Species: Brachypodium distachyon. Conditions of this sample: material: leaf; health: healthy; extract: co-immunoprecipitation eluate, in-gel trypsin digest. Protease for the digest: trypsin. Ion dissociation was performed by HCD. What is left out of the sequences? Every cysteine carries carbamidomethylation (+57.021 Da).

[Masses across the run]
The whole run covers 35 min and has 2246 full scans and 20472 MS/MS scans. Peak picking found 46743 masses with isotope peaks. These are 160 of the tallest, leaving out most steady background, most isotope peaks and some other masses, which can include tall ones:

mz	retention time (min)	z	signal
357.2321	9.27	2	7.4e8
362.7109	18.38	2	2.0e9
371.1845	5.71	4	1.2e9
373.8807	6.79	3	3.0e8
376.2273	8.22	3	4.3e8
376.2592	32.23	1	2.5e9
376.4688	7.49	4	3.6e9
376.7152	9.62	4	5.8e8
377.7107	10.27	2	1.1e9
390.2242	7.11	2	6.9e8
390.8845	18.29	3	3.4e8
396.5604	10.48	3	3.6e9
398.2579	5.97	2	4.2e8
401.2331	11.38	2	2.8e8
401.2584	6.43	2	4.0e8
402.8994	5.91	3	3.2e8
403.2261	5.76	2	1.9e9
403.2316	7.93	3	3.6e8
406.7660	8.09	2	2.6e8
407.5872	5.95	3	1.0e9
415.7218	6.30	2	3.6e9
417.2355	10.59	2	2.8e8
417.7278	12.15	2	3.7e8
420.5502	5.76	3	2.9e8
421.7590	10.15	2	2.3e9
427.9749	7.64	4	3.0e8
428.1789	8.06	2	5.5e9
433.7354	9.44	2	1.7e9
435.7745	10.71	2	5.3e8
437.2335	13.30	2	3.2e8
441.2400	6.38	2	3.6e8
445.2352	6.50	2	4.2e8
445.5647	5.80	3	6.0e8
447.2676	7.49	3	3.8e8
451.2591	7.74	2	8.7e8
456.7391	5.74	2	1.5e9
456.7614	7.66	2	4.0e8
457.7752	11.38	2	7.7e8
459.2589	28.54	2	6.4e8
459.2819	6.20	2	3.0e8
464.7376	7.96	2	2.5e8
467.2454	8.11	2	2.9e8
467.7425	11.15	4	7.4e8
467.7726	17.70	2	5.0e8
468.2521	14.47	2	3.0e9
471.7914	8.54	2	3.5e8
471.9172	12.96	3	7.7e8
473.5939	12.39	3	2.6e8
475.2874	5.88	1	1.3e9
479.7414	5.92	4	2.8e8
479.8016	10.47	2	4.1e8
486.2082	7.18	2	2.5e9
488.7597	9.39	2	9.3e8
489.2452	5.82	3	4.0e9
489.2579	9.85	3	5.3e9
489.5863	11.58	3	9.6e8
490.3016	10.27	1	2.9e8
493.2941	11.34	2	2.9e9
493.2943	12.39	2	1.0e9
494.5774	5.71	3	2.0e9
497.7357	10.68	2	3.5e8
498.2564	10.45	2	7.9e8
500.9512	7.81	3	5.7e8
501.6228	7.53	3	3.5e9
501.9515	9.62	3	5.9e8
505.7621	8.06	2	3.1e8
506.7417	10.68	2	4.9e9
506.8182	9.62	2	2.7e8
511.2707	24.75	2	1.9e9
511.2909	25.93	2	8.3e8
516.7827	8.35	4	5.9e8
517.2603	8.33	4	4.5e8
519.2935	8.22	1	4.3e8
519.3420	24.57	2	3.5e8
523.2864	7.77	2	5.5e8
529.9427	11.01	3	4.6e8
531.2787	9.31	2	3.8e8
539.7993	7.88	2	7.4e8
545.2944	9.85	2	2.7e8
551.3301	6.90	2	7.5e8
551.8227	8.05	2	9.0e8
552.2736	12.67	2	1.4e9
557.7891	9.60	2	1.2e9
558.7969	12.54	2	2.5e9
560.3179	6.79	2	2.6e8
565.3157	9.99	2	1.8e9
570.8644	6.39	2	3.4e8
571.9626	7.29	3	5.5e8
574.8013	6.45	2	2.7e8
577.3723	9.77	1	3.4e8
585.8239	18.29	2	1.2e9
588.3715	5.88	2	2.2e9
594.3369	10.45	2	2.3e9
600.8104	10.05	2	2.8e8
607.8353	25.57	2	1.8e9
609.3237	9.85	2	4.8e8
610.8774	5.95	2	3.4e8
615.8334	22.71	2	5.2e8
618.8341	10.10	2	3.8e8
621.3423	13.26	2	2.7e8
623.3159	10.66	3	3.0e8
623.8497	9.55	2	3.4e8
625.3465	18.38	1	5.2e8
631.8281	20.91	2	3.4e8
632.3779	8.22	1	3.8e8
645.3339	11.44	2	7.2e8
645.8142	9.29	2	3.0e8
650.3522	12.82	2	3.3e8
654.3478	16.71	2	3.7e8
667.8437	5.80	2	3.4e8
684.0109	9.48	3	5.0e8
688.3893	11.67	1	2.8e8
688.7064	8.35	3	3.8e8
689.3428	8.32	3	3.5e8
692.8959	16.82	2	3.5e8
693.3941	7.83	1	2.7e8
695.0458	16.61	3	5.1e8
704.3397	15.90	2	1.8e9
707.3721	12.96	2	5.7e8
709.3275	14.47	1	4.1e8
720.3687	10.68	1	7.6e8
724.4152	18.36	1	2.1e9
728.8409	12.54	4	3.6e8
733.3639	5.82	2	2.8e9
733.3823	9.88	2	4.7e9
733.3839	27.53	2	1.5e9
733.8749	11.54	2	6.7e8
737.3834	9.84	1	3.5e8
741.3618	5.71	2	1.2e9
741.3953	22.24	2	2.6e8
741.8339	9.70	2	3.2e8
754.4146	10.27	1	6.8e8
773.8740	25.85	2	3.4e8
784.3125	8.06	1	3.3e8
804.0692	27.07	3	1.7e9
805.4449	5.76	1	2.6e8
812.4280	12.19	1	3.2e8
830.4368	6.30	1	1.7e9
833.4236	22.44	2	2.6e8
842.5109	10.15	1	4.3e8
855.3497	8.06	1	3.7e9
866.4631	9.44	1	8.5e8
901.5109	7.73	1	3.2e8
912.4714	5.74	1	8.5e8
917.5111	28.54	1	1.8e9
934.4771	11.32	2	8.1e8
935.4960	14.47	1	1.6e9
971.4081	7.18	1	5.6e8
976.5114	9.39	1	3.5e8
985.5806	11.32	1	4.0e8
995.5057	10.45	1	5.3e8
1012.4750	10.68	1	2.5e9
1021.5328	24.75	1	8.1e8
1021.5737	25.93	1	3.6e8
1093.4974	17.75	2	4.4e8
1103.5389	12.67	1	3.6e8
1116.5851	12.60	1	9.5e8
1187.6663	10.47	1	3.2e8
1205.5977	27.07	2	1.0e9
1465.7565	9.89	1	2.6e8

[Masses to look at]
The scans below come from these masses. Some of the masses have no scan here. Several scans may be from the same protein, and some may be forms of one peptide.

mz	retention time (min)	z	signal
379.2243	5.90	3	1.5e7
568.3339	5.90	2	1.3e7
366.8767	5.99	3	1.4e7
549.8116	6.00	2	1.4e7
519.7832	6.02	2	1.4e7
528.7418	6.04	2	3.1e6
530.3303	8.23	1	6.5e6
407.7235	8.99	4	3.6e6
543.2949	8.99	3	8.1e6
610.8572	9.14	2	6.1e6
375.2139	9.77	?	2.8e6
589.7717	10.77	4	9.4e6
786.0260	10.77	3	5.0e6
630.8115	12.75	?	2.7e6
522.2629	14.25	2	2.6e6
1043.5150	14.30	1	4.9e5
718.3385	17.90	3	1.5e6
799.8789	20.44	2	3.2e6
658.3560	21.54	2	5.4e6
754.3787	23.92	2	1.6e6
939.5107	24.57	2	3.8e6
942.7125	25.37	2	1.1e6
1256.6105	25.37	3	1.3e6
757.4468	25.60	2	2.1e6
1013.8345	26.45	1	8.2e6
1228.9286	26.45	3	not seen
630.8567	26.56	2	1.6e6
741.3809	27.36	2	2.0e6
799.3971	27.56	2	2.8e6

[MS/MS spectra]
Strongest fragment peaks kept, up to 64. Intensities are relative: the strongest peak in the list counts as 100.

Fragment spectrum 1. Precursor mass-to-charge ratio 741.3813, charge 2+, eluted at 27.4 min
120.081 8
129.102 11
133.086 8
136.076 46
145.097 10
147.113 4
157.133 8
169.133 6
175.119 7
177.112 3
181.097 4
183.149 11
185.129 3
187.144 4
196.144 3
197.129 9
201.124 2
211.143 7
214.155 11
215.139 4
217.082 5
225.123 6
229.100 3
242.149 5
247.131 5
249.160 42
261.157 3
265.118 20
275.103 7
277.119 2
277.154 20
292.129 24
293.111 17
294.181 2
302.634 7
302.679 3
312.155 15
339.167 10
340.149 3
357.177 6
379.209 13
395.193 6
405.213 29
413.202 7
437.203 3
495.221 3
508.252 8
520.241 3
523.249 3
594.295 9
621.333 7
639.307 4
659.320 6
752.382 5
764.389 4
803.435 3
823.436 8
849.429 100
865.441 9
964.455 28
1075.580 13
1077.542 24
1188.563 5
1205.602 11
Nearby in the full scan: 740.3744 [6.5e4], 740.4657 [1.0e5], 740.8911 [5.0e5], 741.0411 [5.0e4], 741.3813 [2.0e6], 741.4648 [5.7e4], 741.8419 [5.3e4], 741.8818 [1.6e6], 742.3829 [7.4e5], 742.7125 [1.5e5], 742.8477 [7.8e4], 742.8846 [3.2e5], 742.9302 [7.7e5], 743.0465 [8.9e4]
Marked peaks: y1+ +R (175.119), y3+ +GF (379.209), y4+ +E (508.252), y5+ +L (621.333), y6+ +M (752.382), y7+ +P (849.429), y8+ +D (964.455), y9+ +I (1077.542), y10+ +Q (1205.602), b2+ +IY (277.154), b3+ +Q (405.213), y10-NH3+ (1188.563), y10-H2O++ (594.295), a2+ (249.160), internal QI-CO (214.155), internal PM (229.100), internal QI (242.149), internal YQ (292.129), internal QID (357.177), internal YQID (520.241), imm(F) (120.081), imm(Y) (136.076)
Suggested sequence: IYQIDPMLEGFR - almost certain, 99%
From: 1,4-alpha-glucan branching enzyme (LOC100831694, A0A0Q3I8Q1)

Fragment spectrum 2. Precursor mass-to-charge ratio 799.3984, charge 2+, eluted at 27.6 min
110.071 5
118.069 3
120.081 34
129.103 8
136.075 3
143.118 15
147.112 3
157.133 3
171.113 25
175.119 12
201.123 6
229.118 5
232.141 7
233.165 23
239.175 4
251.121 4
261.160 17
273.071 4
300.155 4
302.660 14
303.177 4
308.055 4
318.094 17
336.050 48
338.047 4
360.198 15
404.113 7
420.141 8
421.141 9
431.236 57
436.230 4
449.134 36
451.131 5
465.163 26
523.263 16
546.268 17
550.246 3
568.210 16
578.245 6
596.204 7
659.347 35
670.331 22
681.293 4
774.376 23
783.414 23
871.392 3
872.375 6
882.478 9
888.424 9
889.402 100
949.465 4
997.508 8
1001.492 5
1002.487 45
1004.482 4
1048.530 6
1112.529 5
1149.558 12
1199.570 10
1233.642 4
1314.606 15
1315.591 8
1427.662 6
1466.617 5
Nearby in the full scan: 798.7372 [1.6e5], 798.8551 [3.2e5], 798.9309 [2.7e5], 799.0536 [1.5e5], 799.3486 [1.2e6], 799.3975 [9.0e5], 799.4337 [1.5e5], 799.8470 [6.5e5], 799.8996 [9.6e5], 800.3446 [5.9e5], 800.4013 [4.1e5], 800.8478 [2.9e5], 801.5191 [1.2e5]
Marked peaks: y1+ +R (175.119), y5+ (523.263), y6+ +F (670.331), y7+ +L (783.414), y8+ +V (882.478), y9+ +D (997.508), y10+ +D (1112.529), y11+ +S (1199.570), y12+ +D (1314.606), b2+ +VA (171.113), a2+ (143.118), internal ALD (300.155), internal DSD (318.094), imm(F) (120.081)
Suggested sequence: VALDSDDVLFGGFSR - almost certain, 99%
From: 1,4-alpha-glucan branching enzyme (LOC100831694, A0A0Q3I8Q1)

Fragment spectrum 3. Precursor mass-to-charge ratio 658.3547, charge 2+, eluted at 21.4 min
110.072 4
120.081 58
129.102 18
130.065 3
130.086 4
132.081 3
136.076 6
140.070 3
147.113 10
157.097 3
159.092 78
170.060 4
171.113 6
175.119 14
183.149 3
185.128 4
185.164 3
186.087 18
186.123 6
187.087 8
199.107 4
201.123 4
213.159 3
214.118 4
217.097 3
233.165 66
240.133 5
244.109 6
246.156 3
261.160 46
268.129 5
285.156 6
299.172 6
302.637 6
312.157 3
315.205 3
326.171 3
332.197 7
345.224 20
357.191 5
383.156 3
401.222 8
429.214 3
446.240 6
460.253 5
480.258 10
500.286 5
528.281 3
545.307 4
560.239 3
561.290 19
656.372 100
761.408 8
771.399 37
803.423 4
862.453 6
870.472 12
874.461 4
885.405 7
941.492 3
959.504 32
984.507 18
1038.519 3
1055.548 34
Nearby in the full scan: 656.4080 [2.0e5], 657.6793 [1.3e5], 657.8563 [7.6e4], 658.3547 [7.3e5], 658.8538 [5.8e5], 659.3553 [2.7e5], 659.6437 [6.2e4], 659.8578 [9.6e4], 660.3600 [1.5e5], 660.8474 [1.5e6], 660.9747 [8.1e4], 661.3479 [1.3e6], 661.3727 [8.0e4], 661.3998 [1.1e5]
Marked peaks: y1+ +R (175.119), y2+ +A (246.156), y3+ +V (345.224), y4+ +D (460.253), y6+ +PV (656.372), y7+ +D (771.399), y8+ +V (870.472), y9+ +N (984.507), y10+ +A (1055.548), y10++ (528.281), b2+ +FL (261.160), b3+ +A (332.197), b4+ +N (446.240), b5+ +V (545.307), y10-NH3+ (1038.519), b4-NH3+ (429.214), a2+ (233.165), internal VA (171.113), internal LA (185.128), internal AN (186.087), internal NV-CO (186.123), internal NV (214.118), internal ANV (285.156), internal LAN (299.172), internal VDP (312.157), imm(F) (120.081)
Suggested sequence: FLANVDPVDVAR - almost certain, 99%
From: Glucose-6-phosphate isomerase (LOC100821500, I1HMC6)

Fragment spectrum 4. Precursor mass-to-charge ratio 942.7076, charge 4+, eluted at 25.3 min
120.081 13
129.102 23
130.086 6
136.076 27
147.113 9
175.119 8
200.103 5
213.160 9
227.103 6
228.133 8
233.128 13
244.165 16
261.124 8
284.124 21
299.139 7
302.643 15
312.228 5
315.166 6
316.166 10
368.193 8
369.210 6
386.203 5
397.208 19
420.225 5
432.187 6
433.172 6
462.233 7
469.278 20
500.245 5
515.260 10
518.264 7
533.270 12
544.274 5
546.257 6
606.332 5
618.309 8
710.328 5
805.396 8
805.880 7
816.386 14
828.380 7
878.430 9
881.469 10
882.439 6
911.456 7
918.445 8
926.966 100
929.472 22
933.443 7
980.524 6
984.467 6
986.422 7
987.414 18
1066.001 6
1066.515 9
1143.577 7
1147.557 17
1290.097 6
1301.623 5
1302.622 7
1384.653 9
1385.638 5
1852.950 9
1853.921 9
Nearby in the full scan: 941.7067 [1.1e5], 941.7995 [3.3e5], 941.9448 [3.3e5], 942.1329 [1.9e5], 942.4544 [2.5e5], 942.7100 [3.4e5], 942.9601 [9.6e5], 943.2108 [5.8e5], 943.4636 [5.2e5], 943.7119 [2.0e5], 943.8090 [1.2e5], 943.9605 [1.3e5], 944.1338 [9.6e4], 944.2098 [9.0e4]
Marked peaks: y1+ +K (147.113), y2+ +P (244.165), y4+ +PQ (469.278), y5+ +H (606.332), y7+ +FQ (881.469), y8+ +V (980.524), y9+ +Y (1143.577), y14++ (878.430), y15+ +P (1852.950), y15++ (926.966), y15+++ (618.309), y16++ +D (984.467), y17++ +Y (1066.001), y18++ +Y (1147.557), y21++ +N[Deamidated]GI (1290.097), b4+ (462.233), b5+ +A (533.270), b8+ +PGE (816.386), b9+ +I (929.472), y1-H2O+ (129.102), y1-NH3+ (130.086), y15-NH3++ (918.445), b3-H2O+ (316.166), b5-H2O+ (515.260), b9-H2O+ (911.456), b24-H2O++ (1385.638), internal QA (200.103), internal PE (227.103), internal VQ (228.133), internal PY-CO (233.128), internal PY (261.124), internal PGE (284.124), internal SVQ (315.166), internal SVQA (386.203), internal PGEI (397.208), internal PYN[Deamidated]G (433.172), internal PYN[Deamidated]GI (546.257), internal PPEEEK (710.328), imm(F) (120.081), imm(Y) (136.076)
Suggested sequence: FSVQAPGEIPYN[Deamidated]GIYYDPPEEEKYVFQHPQPK - highly likely, 85% / FSVQAPGEIPYNGIYYDPPEEEKYVFQHPQPK with an M+1 precursor - less likely, 5%
A deamidated peptide is hard to tell from a heavier isotope of the unmodified one.
From: 1,4-alpha-glucan branching enzyme (LOC100831694, A0A0Q3I8Q1)

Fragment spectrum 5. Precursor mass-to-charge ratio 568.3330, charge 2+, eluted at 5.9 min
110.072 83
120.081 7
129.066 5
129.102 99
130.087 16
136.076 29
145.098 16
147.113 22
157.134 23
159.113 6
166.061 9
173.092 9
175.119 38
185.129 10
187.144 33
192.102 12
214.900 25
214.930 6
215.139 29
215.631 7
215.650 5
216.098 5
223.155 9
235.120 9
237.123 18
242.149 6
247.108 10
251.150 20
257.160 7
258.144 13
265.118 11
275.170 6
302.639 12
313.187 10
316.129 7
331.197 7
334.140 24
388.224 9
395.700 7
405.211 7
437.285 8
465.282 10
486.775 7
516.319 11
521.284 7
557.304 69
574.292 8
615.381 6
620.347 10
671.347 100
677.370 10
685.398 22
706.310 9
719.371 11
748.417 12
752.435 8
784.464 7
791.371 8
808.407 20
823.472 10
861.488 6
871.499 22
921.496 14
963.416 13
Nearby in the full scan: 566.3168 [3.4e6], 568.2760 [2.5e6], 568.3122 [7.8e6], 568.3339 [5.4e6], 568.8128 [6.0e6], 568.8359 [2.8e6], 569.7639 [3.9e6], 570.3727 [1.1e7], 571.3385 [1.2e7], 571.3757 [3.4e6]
Marked peaks: y1+ +K (147.113), y2+ +Q (275.170), y5+ +GAI (516.319), y6+ +V (615.381), y7+ +H (752.435), y8+ +A (823.472), b2+ +AL (185.129), b3+ +Q (313.187), b5+ +AH (521.284), b6+ +V (620.347), b7+ +G (677.370), b8+ +A (748.417), b9+ +I (861.488), y1-H2O+ (129.102), y1-NH3+ (130.087), y2-H2O+ (257.160), y2-NH3+ (258.144), b10-NH3++ (486.775), a2+ (157.134), internal GAI (242.149), imm(H) (110.072)
Suggested sequence: ALQAHVGAIQK - almost certain, 99%
From: Glucose-6-phosphate isomerase (LOC100821500, I1HMC6)

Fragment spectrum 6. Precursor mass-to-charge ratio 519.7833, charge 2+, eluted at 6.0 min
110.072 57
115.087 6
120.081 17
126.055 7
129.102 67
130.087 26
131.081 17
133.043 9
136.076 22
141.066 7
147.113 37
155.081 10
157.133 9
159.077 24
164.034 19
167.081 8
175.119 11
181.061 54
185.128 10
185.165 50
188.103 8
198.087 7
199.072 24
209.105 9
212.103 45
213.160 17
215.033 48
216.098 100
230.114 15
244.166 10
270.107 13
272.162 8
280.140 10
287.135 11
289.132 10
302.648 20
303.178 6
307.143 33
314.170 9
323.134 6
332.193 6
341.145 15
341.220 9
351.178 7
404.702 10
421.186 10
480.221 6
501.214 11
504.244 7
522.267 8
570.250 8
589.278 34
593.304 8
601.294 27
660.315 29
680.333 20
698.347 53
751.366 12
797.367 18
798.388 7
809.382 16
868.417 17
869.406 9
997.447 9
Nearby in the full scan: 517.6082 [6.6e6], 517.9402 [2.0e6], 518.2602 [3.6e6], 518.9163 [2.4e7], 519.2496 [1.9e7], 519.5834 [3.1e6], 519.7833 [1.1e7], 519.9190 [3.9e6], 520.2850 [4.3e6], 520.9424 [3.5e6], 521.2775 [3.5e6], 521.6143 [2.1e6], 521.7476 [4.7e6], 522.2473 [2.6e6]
Marked peaks: y1+ +K (147.113), y3+ +GQ (332.193), y5+ +GD (504.244), y6+ +P (601.294), y7+ +P (698.347), b2+ +VI (213.160), b3+ +Q (341.220), y1-H2O+ (129.102), y1-NH3+ (130.087), y7-H2O+ (680.333), y8-NH3+ (809.382), y8-H2O++ (404.702), a2+ (185.165), internal PGD (270.107)
Suggested sequence: VIQPPGDGQK - highly likely, 95%
From: 1,4-alpha-glucan branching enzyme (LOC100831694, A0A0Q3I8Q1)

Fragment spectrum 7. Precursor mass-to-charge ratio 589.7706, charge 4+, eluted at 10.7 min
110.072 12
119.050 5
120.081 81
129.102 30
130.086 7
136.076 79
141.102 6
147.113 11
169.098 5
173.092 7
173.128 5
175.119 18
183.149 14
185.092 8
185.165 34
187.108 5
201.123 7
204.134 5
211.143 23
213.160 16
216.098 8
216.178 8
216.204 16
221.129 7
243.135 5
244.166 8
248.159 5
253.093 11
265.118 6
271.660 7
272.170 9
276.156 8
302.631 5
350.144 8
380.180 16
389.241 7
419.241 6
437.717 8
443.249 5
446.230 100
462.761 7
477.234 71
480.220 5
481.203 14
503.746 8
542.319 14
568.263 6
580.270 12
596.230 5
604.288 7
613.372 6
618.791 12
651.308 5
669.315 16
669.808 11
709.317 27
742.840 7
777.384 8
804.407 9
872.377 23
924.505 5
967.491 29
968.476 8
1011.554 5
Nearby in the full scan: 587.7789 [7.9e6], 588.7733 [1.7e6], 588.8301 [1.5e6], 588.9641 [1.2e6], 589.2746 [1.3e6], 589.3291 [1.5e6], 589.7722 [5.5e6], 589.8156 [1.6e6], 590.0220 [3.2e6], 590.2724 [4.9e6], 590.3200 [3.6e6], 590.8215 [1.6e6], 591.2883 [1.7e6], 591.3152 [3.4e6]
Marked peaks: y1+ +R (175.119), y2+ +P (272.170), y4+ +NR (542.319), y4++ (271.660), y7++ +PHD (446.230), y8++ +D (503.746), y9++ +E (568.263), y10++ +T (618.791), y11++ +T (669.315), y12++ +F (742.840), b4+ (481.203), b5+ +V (580.270), b6+ +E (709.317), b7+ +Y (872.377), y6-NH3+ (777.384), y7-NH3++ (437.717), a2+ (201.123), internal DH (253.093), internal DPH (350.144), imm(H) (110.072), imm(F) (120.081), imm(Y) (136.076)
Suggested sequence: LDHDVEYFTTEDPHDNRPR - almost certain, 99%
From: 1,4-alpha-glucan branching enzyme (LOC100831694, A0A0Q3I8Q1)

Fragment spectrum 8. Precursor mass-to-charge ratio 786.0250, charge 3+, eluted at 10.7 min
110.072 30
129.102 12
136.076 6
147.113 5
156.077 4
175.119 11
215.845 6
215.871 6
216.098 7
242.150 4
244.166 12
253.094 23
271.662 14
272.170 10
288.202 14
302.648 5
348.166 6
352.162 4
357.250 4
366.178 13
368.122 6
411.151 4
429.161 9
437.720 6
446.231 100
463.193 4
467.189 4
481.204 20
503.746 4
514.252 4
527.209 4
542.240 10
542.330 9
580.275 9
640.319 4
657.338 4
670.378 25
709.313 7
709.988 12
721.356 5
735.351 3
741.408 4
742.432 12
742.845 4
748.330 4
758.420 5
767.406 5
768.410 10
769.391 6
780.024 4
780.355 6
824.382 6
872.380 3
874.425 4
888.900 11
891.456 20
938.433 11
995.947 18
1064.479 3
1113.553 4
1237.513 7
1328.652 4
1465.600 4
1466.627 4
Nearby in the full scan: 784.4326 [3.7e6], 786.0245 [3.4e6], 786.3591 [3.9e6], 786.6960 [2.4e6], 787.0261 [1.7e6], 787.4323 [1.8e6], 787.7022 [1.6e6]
Same neutral mass as scan 7, in a different charge state and at about the same time. Shared peaks include that scan's b6+, b7+, y1+, y2+, y4++, y7++, y8++ and y12++.
Marked peaks: y1+ +R (175.119), y2+ +P (272.170), y4++ +NR (271.662), y5+ +D (657.338), y7+ +PH (891.456), y7++ (446.231), y8++ +D (503.746), y12++ (742.845), y13++ +Y (824.382), y14++ +E (888.900), y15++ +V (938.433), y16++ +D (995.947), y17++ +H (1064.479), y17+++ (709.988), y18+++ +D (748.330), b3+ +LDH (366.178), b4+ +D (481.204), b5+ +V (580.275), b6+ +E (709.313), b7+ +Y (872.380), b12+ (1465.600), y5-NH3+ (640.319), y7-NH3+ (874.425), y7-NH3++ (437.720), b3-H2O+ (348.166), b4-H2O+ (463.193), precursor-H2O+++ (780.024), precursor-NH3+++ (780.355), internal DH (253.094), internal HDV (352.162), internal DHD (368.122), internal DHDV (467.189), imm(H) (110.072), imm(Y) (136.076)
Suggested sequence: LDHDVEYFTTEDPHDNRPR - almost certain, 99%
From: 1,4-alpha-glucan branching enzyme (LOC100831694, A0A0Q3I8Q1)

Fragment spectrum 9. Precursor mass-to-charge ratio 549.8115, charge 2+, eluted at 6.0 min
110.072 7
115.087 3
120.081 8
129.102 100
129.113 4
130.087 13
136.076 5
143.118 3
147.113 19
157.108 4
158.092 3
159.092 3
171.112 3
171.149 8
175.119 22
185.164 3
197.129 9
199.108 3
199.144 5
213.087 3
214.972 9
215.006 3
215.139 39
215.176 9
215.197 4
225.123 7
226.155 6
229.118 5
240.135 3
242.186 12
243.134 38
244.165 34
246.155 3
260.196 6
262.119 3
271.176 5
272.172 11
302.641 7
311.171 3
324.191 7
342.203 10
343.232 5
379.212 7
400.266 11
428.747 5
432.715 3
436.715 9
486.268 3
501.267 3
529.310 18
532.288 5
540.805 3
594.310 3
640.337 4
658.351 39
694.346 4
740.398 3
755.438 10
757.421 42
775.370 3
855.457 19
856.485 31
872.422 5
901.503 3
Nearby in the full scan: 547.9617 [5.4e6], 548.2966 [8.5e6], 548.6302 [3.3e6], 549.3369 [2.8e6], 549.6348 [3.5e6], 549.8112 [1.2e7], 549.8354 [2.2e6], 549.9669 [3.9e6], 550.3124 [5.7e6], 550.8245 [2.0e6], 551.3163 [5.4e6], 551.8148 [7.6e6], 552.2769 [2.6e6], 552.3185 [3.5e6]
Marked peaks: y1+ +R (175.119), y2+ +P (272.172), y3+ +K (400.266), y4+ +E (529.310), y5+ +E (658.351), y6+ +V (757.421), y6++ (379.212), y7+ +V (856.485), y7++ (428.747), b2+ +EL (243.134), b3+ +V (342.203), y1-H2O+ (157.108), y1-NH3+ (158.092), y5-H2O+ (640.337), y6-NH3+ (740.398), b2-H2O+ (225.123), b3-H2O+ (324.191), a2+ (215.139), precursor-H2O++ (540.805), internal VV-CO (171.149), internal VV (199.144), internal KP (226.155), internal VE (229.118), imm(R) (129.113)
Suggested sequence: ELVVEEKPR - almost certain, 99%
From: 1,4-alpha-glucan branching enzyme (LOC100831694, A0A0Q3I8Q1)

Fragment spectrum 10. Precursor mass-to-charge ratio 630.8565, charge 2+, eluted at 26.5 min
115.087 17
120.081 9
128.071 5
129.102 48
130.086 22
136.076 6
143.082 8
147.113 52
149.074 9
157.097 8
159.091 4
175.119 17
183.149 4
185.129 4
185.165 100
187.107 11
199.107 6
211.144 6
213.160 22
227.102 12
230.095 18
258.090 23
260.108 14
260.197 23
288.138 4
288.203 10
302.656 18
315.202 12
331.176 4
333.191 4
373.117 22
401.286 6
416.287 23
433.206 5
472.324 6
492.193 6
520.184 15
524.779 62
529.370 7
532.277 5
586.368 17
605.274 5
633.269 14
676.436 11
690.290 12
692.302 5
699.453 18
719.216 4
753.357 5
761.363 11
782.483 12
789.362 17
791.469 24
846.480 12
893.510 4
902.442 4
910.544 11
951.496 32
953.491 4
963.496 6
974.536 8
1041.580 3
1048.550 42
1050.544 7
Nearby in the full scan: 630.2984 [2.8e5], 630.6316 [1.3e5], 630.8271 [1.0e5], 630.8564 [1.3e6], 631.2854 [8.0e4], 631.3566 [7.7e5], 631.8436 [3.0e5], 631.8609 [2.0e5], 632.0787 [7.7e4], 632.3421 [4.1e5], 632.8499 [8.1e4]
Marked peaks: y1+ +K (147.113), y2+ +I (260.197), y4+ +GV (416.287), y5+ +I (529.370), y6+ +F (676.436), y7+ +D (791.469), y8+ +C (951.496), y9+ +P (1048.550), y9++ (524.779), b2+ +VI (213.160), b8+ (902.442), y1-H2O+ (129.102), y1-NH3+ (130.086), a2+ (185.165), internal IP-CO (183.149), internal IP (211.144), internal PC-CO (230.095), internal PC (258.090), internal PCD (373.117), internal DFIG (433.206), internal PCDF (520.184), internal PCDFI (633.269), internal PCDFIG (690.290), imm(F) (120.081)
Suggested sequence: VIPCDFIGVIK - almost certain, 99%
From: Glucose-6-phosphate isomerase (LOC100821500, I1HMC6)
Likely interfering peptide: GVMQM[Oxidation]LNAIIR [z=2] - b2+ (157.097), y1+ (175.119), b3+ (288.138), y2+ (288.203), y3+ (401.286), y4+ (472.324), y5+ (586.368), y6+ (699.453), y7+ (846.480)

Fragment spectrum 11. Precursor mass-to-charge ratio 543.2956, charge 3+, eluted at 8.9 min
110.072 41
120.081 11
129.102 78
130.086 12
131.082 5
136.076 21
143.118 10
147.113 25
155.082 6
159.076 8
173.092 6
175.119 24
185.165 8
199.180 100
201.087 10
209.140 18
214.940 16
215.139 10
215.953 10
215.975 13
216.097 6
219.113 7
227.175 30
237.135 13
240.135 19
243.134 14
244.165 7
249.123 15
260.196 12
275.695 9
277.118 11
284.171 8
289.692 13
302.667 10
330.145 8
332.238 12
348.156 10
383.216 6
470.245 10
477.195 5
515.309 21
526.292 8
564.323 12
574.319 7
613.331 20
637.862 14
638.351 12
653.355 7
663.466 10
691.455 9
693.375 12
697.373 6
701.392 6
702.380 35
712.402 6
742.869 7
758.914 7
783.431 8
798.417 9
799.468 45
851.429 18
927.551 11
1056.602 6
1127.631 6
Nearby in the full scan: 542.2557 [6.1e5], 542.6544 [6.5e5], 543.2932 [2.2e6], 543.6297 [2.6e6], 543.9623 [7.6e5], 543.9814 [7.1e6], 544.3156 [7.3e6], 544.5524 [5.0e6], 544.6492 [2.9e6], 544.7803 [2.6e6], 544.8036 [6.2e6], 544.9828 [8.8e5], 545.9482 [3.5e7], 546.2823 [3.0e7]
Marked peaks: y1+ +K (147.113), y2+ +H (284.171), y4+ +EL (526.292), y5+ +S (613.331), y6+ +V (712.402), y7+ +A (783.431), b2+ +AS (159.076), y1-H2O+ (129.102), y1-NH3+ (130.086), y7-H2O++ (383.216), a2+ (131.082), imm(H) (110.072)
Suggested sequence: ASKQEITSAVSELHK - almost certain, 99%
From: asparagine--tRNA ligase (LOC100827886, I1HLV4)

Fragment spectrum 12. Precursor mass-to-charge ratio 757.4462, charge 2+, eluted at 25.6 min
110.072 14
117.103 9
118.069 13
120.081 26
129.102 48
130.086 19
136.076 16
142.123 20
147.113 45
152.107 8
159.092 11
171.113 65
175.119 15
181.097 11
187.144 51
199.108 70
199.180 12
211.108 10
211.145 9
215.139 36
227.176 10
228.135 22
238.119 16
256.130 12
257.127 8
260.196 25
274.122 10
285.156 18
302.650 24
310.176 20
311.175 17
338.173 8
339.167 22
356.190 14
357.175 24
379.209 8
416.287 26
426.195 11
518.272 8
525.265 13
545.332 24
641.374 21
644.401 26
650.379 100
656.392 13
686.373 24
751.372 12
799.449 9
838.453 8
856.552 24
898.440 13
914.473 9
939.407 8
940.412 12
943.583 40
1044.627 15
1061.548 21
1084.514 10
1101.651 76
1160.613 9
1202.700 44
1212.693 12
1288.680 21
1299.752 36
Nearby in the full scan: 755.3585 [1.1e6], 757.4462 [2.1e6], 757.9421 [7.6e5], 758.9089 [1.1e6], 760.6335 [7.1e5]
Marked peaks: y1+ +K (147.113), y2+ +L (260.196), y4+ +GV (416.287), y5+ +E (545.332), y6+ +V (644.401), y8+ +VL (856.552), y9+ +S (943.583), y10+ +T (1044.627), y11+ +G (1101.651), y12+ +T (1202.700), y13+ +P (1299.752), y13++ (650.379), b2+ +LT (215.139), y1-H2O+ (129.102), y1-NH3+ (130.086), y13-H2O++ (641.374), a2+ (187.144), internal TP-CO (171.113), internal TP-H2O (181.097), internal TP (199.108), internal PTG-H2O (238.119), internal PTG (256.130), internal TPTG (357.175)
Suggested sequence: LTPTGTSVLVEGVLK - almost certain, 99%
From: asparagine--tRNA ligase (LOC100827886, I1HLV4)

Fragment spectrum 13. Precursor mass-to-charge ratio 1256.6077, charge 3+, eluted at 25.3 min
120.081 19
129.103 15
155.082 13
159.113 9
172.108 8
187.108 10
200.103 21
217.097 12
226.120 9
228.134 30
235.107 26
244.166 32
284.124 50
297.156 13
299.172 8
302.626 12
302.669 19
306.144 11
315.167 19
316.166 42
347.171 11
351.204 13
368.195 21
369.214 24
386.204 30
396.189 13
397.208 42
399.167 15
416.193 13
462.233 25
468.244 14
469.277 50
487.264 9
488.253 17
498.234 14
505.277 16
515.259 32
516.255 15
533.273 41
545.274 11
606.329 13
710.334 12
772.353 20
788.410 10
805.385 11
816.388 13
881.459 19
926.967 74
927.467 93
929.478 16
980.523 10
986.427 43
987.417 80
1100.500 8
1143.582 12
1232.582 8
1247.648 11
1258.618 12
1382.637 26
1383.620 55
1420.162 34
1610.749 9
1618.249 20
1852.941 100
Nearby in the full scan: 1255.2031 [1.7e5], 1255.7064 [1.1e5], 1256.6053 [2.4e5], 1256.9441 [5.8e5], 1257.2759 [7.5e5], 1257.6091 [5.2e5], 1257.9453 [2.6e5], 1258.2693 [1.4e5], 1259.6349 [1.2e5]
Same neutral mass as scan 4, in a different charge state and at about the same time. Recurring here: scan 4's y2+, y4+, y5+, y7+, y8+, y9+, y15+ and y15++.
Marked peaks: y2+ +PK (244.166), y4+ +PQ (469.277), y5+ +H (606.329), y7+ +FQ (881.459), y8+ +V (980.523), y9+ +Y (1143.582), y15+ (1852.941), y15++ (926.967), y20++ (1232.582), y23++ +PYN[Deamidated] (1420.162), y27++ (1618.249), b2+ +FS (235.107), b4+ +VQ (462.233), b5+ +A (533.273), b8+ +PGE (816.388), b9+ +I (929.478), y1-H2O+ (129.103), b2-H2O+ (217.097), b3-H2O+ (316.166), b5-H2O+ (515.259), b5-NH3+ (516.255), a5+ (505.277), internal PG (155.082), internal SV-CO (159.113), internal QA-CO (172.108), internal SV (187.108), internal QA (200.103), internal PQ (226.120), internal VQ (228.134), internal PGE (284.124), internal QAP (297.156), internal VQA (299.172), internal SVQ (315.167), internal SVQA (386.204), internal PGEI (397.208), internal PPEEEK (710.334), imm(F) (120.081), y15++ iso1 (927.467)
Suggested sequence: FSVQAPGEIPYN[Deamidated]GIYYDPPEEEKYVFQHPQPK - highly likely, 90%
From: 1,4-alpha-glucan branching enzyme (LOC100831694, A0A0Q3I8Q1)

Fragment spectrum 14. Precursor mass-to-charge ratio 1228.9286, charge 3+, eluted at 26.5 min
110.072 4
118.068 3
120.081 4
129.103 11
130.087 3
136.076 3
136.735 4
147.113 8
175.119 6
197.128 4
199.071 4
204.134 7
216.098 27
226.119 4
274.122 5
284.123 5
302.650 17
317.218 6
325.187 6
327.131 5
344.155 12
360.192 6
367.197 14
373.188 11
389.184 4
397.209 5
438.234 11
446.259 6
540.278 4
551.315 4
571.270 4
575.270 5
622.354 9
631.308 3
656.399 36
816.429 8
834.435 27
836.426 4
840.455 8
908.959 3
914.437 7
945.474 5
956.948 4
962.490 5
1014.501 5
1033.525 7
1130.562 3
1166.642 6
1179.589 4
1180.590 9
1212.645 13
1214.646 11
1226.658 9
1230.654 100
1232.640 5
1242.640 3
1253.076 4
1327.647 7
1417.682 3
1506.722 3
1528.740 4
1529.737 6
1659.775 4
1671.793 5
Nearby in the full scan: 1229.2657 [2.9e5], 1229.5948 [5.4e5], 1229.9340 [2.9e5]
Marked peaks: y1+ +K (147.113), y2+ +G (204.134), y3+ +Y (367.197), y4+ +A (438.234), y5+ +L (551.315), y6+ +A (622.354), y8+ +PD (834.435), y9+ +Q (962.490), y10+ +A (1033.525), y11+ +F (1180.590), y12+ +F (1327.647), y14+ +SN (1528.740), y15+ +M (1659.775), b2+ +SQ (216.098), b3+ +Q (344.155), b5+ +PV (540.278), b7+ +YL (816.429), b10+ +KGE (1130.562), b17++ (956.948), b22++ (1253.076), y1-H2O+ (129.103), y1-NH3+ (130.087), y7-H2O++ (360.192), y9-NH3+ (945.474), b2-NH3+ (199.071), b3-NH3+ (327.131), internal PDA (284.123), internal QPV (325.187), internal PDAL (397.209), internal PDALAY (631.308), imm(H) (110.072), imm(F) (120.081), imm(Y) (136.076), y14+ iso1 (1529.737)
Suggested sequence: SQQPVYLKGETVSNHDELMSNFFAQPDALAYGK - almost certain, 99%
From: Glucose-6-phosphate isomerase (LOC100821500, I1HMC6)

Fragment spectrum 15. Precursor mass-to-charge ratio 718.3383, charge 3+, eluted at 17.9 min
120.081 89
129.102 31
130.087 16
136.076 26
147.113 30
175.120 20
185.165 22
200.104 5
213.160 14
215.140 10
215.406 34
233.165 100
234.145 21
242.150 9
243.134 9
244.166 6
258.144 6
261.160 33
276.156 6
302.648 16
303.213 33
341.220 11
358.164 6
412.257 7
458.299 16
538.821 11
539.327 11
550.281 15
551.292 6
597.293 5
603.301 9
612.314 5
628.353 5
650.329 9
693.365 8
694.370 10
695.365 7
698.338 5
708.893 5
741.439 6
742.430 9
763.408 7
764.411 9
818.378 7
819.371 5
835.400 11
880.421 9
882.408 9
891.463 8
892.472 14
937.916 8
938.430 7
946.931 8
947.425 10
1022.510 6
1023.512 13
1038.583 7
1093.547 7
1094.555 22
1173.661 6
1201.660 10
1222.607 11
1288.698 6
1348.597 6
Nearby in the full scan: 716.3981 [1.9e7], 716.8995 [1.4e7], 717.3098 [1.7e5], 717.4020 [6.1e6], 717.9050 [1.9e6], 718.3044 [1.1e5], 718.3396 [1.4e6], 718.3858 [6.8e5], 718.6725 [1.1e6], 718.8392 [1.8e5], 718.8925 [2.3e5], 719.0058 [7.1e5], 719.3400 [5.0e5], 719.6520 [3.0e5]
Marked peaks: y1+ +K (147.113), y2+ +E (276.156), y5+ +SSF (597.293), y6+ +T (698.338), y7+ +H (835.400), y11+ (1348.597), y14++ +SSI (818.378), y16++ +GA (882.408), y17++ +E (946.931), b2+ +FL (261.160), y1-H2O+ (129.102), y1-NH3+ (130.087), y2-H2O+ (258.144), y17-H2O++ (937.916), a2+ (233.165), imm(F) (120.081), y17++ iso1 (947.425)
Suggested sequence: FLEGASSIDNHFHTSSFEK - almost certain, 99%
From: Glucose-6-phosphate isomerase (LOC100821500, I1HMC6)

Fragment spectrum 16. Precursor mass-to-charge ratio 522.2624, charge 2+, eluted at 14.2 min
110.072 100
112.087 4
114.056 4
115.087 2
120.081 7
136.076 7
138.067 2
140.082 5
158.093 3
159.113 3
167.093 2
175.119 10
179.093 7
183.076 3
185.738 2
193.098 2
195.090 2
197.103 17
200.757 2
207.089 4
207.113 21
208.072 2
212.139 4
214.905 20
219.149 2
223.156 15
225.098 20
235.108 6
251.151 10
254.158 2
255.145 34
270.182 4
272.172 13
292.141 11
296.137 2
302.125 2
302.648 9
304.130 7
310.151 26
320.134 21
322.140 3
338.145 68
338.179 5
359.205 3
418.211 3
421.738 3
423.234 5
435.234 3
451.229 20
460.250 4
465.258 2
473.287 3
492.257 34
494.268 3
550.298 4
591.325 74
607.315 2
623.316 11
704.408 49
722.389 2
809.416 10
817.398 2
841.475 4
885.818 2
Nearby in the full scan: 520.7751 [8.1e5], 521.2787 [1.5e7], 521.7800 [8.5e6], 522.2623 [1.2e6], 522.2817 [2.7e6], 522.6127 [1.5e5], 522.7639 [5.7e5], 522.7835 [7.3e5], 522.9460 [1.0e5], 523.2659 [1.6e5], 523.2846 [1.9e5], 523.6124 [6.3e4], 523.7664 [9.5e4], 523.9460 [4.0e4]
Marked peaks: y1+ +R (175.119), y3+ +PS (359.205), y4+ +T (460.250), y5+ +Y (623.316), y6+ +V (722.389), y7+ +S (809.416), b2+ +SF (235.108), b3+ +S (322.140), y1-NH3+ (158.093), b3-H2O+ (304.130), a2+ (207.113), imm(R-NH3) (112.087), imm(F) (120.081), imm(Y) (136.076)
Suggested sequence: SFSVYTPSR - highly likely, 85%
From: 1,4-alpha-glucan branching enzyme (LOC100831694, A0A0Q3I8Q1)

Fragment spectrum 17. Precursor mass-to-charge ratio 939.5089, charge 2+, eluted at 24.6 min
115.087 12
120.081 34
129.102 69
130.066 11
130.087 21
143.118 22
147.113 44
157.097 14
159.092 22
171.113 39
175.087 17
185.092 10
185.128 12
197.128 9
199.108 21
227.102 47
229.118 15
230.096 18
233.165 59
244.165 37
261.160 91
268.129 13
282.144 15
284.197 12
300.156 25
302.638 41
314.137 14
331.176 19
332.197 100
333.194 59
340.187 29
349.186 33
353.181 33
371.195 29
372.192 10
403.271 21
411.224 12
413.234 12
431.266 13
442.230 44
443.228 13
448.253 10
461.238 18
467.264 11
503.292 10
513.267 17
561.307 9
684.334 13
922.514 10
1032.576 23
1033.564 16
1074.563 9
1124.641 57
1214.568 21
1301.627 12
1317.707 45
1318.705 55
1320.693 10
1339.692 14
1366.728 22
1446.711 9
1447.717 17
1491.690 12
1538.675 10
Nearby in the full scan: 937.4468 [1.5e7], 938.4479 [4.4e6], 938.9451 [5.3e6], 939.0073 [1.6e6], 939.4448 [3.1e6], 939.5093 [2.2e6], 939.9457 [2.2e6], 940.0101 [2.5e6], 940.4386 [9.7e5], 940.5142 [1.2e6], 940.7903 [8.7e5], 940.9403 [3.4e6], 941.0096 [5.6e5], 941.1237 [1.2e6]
Marked peaks: y1+ +K (147.113), y2+ +P (244.165), y9+ (1032.576), y12+ +PST (1317.707), b2+ +FL (261.160), b3+ +A (332.197), b4+ +V (431.266), y1-H2O+ (129.102), y1-NH3+ (130.087), a2+ (233.165), a4+ (403.271), internal AVE-H2O (282.144), internal LAV (284.197), internal AVE (300.156), internal EPS (314.137), imm(F) (120.081), y12+ iso1 (1318.705)
Suggested sequence: FLAVEPSTPYNTTVLPK with an M+1 precursor - highly likely, 85%
From: Glucose-6-phosphate isomerase (LOC100821500, I1HMC6)

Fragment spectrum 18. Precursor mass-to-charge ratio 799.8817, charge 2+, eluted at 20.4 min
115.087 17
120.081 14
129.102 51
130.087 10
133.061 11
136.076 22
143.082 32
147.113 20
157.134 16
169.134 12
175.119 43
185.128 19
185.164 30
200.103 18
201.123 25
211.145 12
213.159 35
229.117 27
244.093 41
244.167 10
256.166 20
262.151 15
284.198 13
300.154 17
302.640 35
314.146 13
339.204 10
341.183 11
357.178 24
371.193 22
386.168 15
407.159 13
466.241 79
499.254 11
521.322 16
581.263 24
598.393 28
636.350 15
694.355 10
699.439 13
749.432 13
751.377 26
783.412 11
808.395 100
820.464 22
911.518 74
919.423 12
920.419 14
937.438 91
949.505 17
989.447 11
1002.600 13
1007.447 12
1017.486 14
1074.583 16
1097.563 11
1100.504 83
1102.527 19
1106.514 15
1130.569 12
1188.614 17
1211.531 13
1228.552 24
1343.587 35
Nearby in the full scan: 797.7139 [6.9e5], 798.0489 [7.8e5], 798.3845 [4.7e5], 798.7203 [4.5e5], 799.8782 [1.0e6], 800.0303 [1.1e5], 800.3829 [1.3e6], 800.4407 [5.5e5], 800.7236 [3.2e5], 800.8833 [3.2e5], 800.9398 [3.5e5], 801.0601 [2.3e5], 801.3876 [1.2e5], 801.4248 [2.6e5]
Marked peaks: y1+ +R (175.119), y2+ +S (262.151), y4+ +GF (466.241), y5+ +D (581.263), y6+ +L (694.355), y7+ +G (751.377), y8+ +G (808.395), y9+ +E (937.438), y10+ +Y (1100.504), y11+ +Q (1228.552), y12+ +D (1343.587), b2+ +AA (143.082), b3+ +I (256.166), b4+ +D (371.193), b5+ +Q (499.254), y9-H2O+ (919.423), y9-NH3+ (920.419), y11-NH3+ (1211.531), a2+ (115.087), internal AI-CO (157.134), internal AI (185.128), internal ID-CO (201.123), internal ID (229.117), internal DQ (244.093), internal AID (300.154), internal IDQ (357.178), internal DQY (407.159), imm(F) (120.081), imm(Y) (136.076)
Suggested sequence: AAIDQYEGGLDGFSR - almost certain, 99%
From: 1,4-alpha-glucan branching enzyme (LOC100831694, A0A0Q3I8Q1)

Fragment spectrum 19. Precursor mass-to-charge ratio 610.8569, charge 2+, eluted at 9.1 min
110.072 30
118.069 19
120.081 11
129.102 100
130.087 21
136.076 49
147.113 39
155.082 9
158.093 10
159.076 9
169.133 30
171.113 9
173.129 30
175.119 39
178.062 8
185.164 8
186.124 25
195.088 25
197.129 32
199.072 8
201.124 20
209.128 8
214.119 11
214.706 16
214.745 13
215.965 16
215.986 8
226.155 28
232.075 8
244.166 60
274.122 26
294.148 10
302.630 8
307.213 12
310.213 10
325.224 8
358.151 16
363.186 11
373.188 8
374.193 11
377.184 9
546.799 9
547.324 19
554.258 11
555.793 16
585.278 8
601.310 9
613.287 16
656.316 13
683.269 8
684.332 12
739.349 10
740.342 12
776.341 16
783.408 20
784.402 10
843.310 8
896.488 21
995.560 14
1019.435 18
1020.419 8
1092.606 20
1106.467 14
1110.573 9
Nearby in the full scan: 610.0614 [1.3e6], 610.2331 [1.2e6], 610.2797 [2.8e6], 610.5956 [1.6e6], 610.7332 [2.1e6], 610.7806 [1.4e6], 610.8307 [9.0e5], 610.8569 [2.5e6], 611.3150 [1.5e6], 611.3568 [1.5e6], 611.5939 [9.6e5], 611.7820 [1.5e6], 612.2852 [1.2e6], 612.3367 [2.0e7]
Marked peaks: y1+ +K (147.113), y2+ +P (244.166), y5+ +YNY (684.332), y6+ +V (783.408), y7+ +I (896.488), y8+ +V (995.560), y9+ +P (1092.606), b2+ +KP (226.155), b3+ +V (325.224), y1-H2O+ (129.102), y1-NH3+ (130.087), b2-NH3+ (209.128), b3-H2O+ (307.213), internal PVI (310.213), internal VYN (377.184), imm(Y) (136.076)
Suggested sequence: KPVIVYNYPK - almost certain, 99%
From: asparagine--tRNA ligase (LOC100827886, I1HLV4)
Likely interfering peptide: GHYLNATAGTCEEMM[Oxidation]K [z=3] - b2+ (195.088), y2+ (294.148), b3+ (358.151), b5+ (585.278), b6+ (656.316), y6+ (843.310)

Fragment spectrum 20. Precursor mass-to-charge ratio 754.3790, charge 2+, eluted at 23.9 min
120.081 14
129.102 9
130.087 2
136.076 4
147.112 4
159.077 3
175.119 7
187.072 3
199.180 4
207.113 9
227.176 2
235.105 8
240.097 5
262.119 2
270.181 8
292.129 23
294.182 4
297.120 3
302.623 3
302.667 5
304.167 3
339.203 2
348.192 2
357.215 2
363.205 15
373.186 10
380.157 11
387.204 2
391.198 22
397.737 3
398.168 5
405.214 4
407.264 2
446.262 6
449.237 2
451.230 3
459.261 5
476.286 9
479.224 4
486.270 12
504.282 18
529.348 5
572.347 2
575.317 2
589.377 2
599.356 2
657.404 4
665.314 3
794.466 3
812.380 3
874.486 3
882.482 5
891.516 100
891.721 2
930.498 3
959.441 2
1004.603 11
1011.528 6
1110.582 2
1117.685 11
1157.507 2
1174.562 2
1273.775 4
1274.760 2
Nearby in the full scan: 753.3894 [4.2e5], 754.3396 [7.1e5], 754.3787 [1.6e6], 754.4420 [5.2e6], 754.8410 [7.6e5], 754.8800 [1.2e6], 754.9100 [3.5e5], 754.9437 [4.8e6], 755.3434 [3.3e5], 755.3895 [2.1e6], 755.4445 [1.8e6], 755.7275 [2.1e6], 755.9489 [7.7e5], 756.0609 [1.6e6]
Marked peaks: y1+ +K (147.112), y2+ +F (294.182), y3+ +L (407.264), y7+ (882.482), y8+ +E (1011.528), y9+ +V (1110.582), b2+ +[Gln->pyro-Glu]-QQ (240.097), b3+ +G (297.120), b4+ +T (398.168), y1-H2O+ (129.102), y1-NH3+ (130.087), b4-H2O+ (380.157), b5-H2O+ (479.224), imm(F) (120.081)
Suggested sequence: [Gln->pyro-Glu]-QQGTVETMDKLFK - highly likely, 90%
From: Glucose-6-phosphate isomerase (LOC100821500, I1HMC6)
Likely interfering peptide: SFGVLIPHQGIALR [z=2] - y1+ (175.119), b3+ (292.129), b4+ (391.198), b5+ (504.282), y5+ (529.348), y6+ (657.404), y7+ (794.466), y8+ (891.516), y9+ (1004.603), y10+ (1117.685), y12+ (1273.775)

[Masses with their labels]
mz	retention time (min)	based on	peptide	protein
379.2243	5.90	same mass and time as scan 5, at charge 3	ALQAHVGAIQK	Glucose-6-phosphate isomerase (I1HMC6)
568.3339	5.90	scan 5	ALQAHVGAIQK	Glucose-6-phosphate isomerase (I1HMC6)
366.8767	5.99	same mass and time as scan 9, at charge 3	ELVVEEKPR	1,4-alpha-glucan branching enzyme (A0A0Q3I8Q1)
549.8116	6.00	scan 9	ELVVEEKPR	1,4-alpha-glucan branching enzyme (A0A0Q3I8Q1)
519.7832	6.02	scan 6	VIQPPGDGQK	1,4-alpha-glucan branching enzyme (A0A0Q3I8Q1)
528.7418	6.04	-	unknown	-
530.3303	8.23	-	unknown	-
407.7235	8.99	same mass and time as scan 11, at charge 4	ASKQEITSAVSELHK	asparagine--tRNA ligase (I1HLV4)
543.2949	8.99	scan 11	ASKQEITSAVSELHK	asparagine--tRNA ligase (I1HLV4)
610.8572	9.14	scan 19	KPVIVYNYPK	asparagine--tRNA ligase (I1HLV4)
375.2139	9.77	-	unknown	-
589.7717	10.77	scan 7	LDHDVEYFTTEDPHDNRPR	1,4-alpha-glucan branching enzyme (A0A0Q3I8Q1)
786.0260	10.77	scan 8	LDHDVEYFTTEDPHDNRPR	1,4-alpha-glucan branching enzyme (A0A0Q3I8Q1)
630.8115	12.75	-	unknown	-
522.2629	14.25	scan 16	SFSVYTPSR	1,4-alpha-glucan branching enzyme (A0A0Q3I8Q1)
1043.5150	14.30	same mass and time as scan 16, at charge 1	SFSVYTPSR	1,4-alpha-glucan branching enzyme (A0A0Q3I8Q1)
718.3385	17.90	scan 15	FLEGASSIDNHFHTSSFEK	Glucose-6-phosphate isomerase (I1HMC6)
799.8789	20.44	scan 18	AAIDQYEGGLDGFSR	1,4-alpha-glucan branching enzyme (A0A0Q3I8Q1)
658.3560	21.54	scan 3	FLANVDPVDVAR	Glucose-6-phosphate isomerase (I1HMC6)
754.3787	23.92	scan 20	[Gln->pyro-Glu]-QQGTVETMDKLFK	Glucose-6-phosphate isomerase (I1HMC6)
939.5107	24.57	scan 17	FLAVEPSTPYNTTVLPK with an M+1 precursor	Glucose-6-phosphate isomerase (I1HMC6)
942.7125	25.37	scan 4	FSVQAPGEIPYN[Deamidated]GIYYDPPEEEKYVFQHPQPK	1,4-alpha-glucan branching enzyme (A0A0Q3I8Q1)
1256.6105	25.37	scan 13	FSVQAPGEIPYN[Deamidated]GIYYDPPEEEKYVFQHPQPK	1,4-alpha-glucan branching enzyme (A0A0Q3I8Q1)
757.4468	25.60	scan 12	LTPTGTSVLVEGVLK	asparagine--tRNA ligase (I1HLV4)
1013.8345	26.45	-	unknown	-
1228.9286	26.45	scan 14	SQQPVYLKGETVSNHDELMSNFFAQPDALAYGK	Glucose-6-phosphate isomerase (I1HMC6)
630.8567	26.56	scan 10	VIPCDFIGVIK	Glucose-6-phosphate isomerase (I1HMC6)
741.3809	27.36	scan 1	IYQIDPMLEGFR	1,4-alpha-glucan branching enzyme (A0A0Q3I8Q1)
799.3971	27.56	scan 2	VALDSDDVLFGGFSR	1,4-alpha-glucan branching enzyme (A0A0Q3I8Q1)

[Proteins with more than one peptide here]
- Scans 1, 2, 4, 6, 7, 8, 9, 13, 16 and 18: 8 peptides of 1,4-alpha-glucan branching enzyme (LOC100831694, A0A0Q3I8Q1). These scans cover residues 134-164, 179-193, 283-314 and 780-822 of its 831 residues.
- Scans 3, 5, 10, 14, 15, 17 and 20: 7 peptides of Glucose-6-phosphate isomerase (LOC100821500, I1HMC6). These scans cover residues 15-25, 55-67, 185-196, 298-316, 402-445 and 550-566 of its 567 residues.
- Scans 11, 12 and 19: 3 peptides of asparagine--tRNA ligase (LOC100827886, I1HLV4). These scans cover residues 95-109, 254-268 and 451-460 of its 565 residues.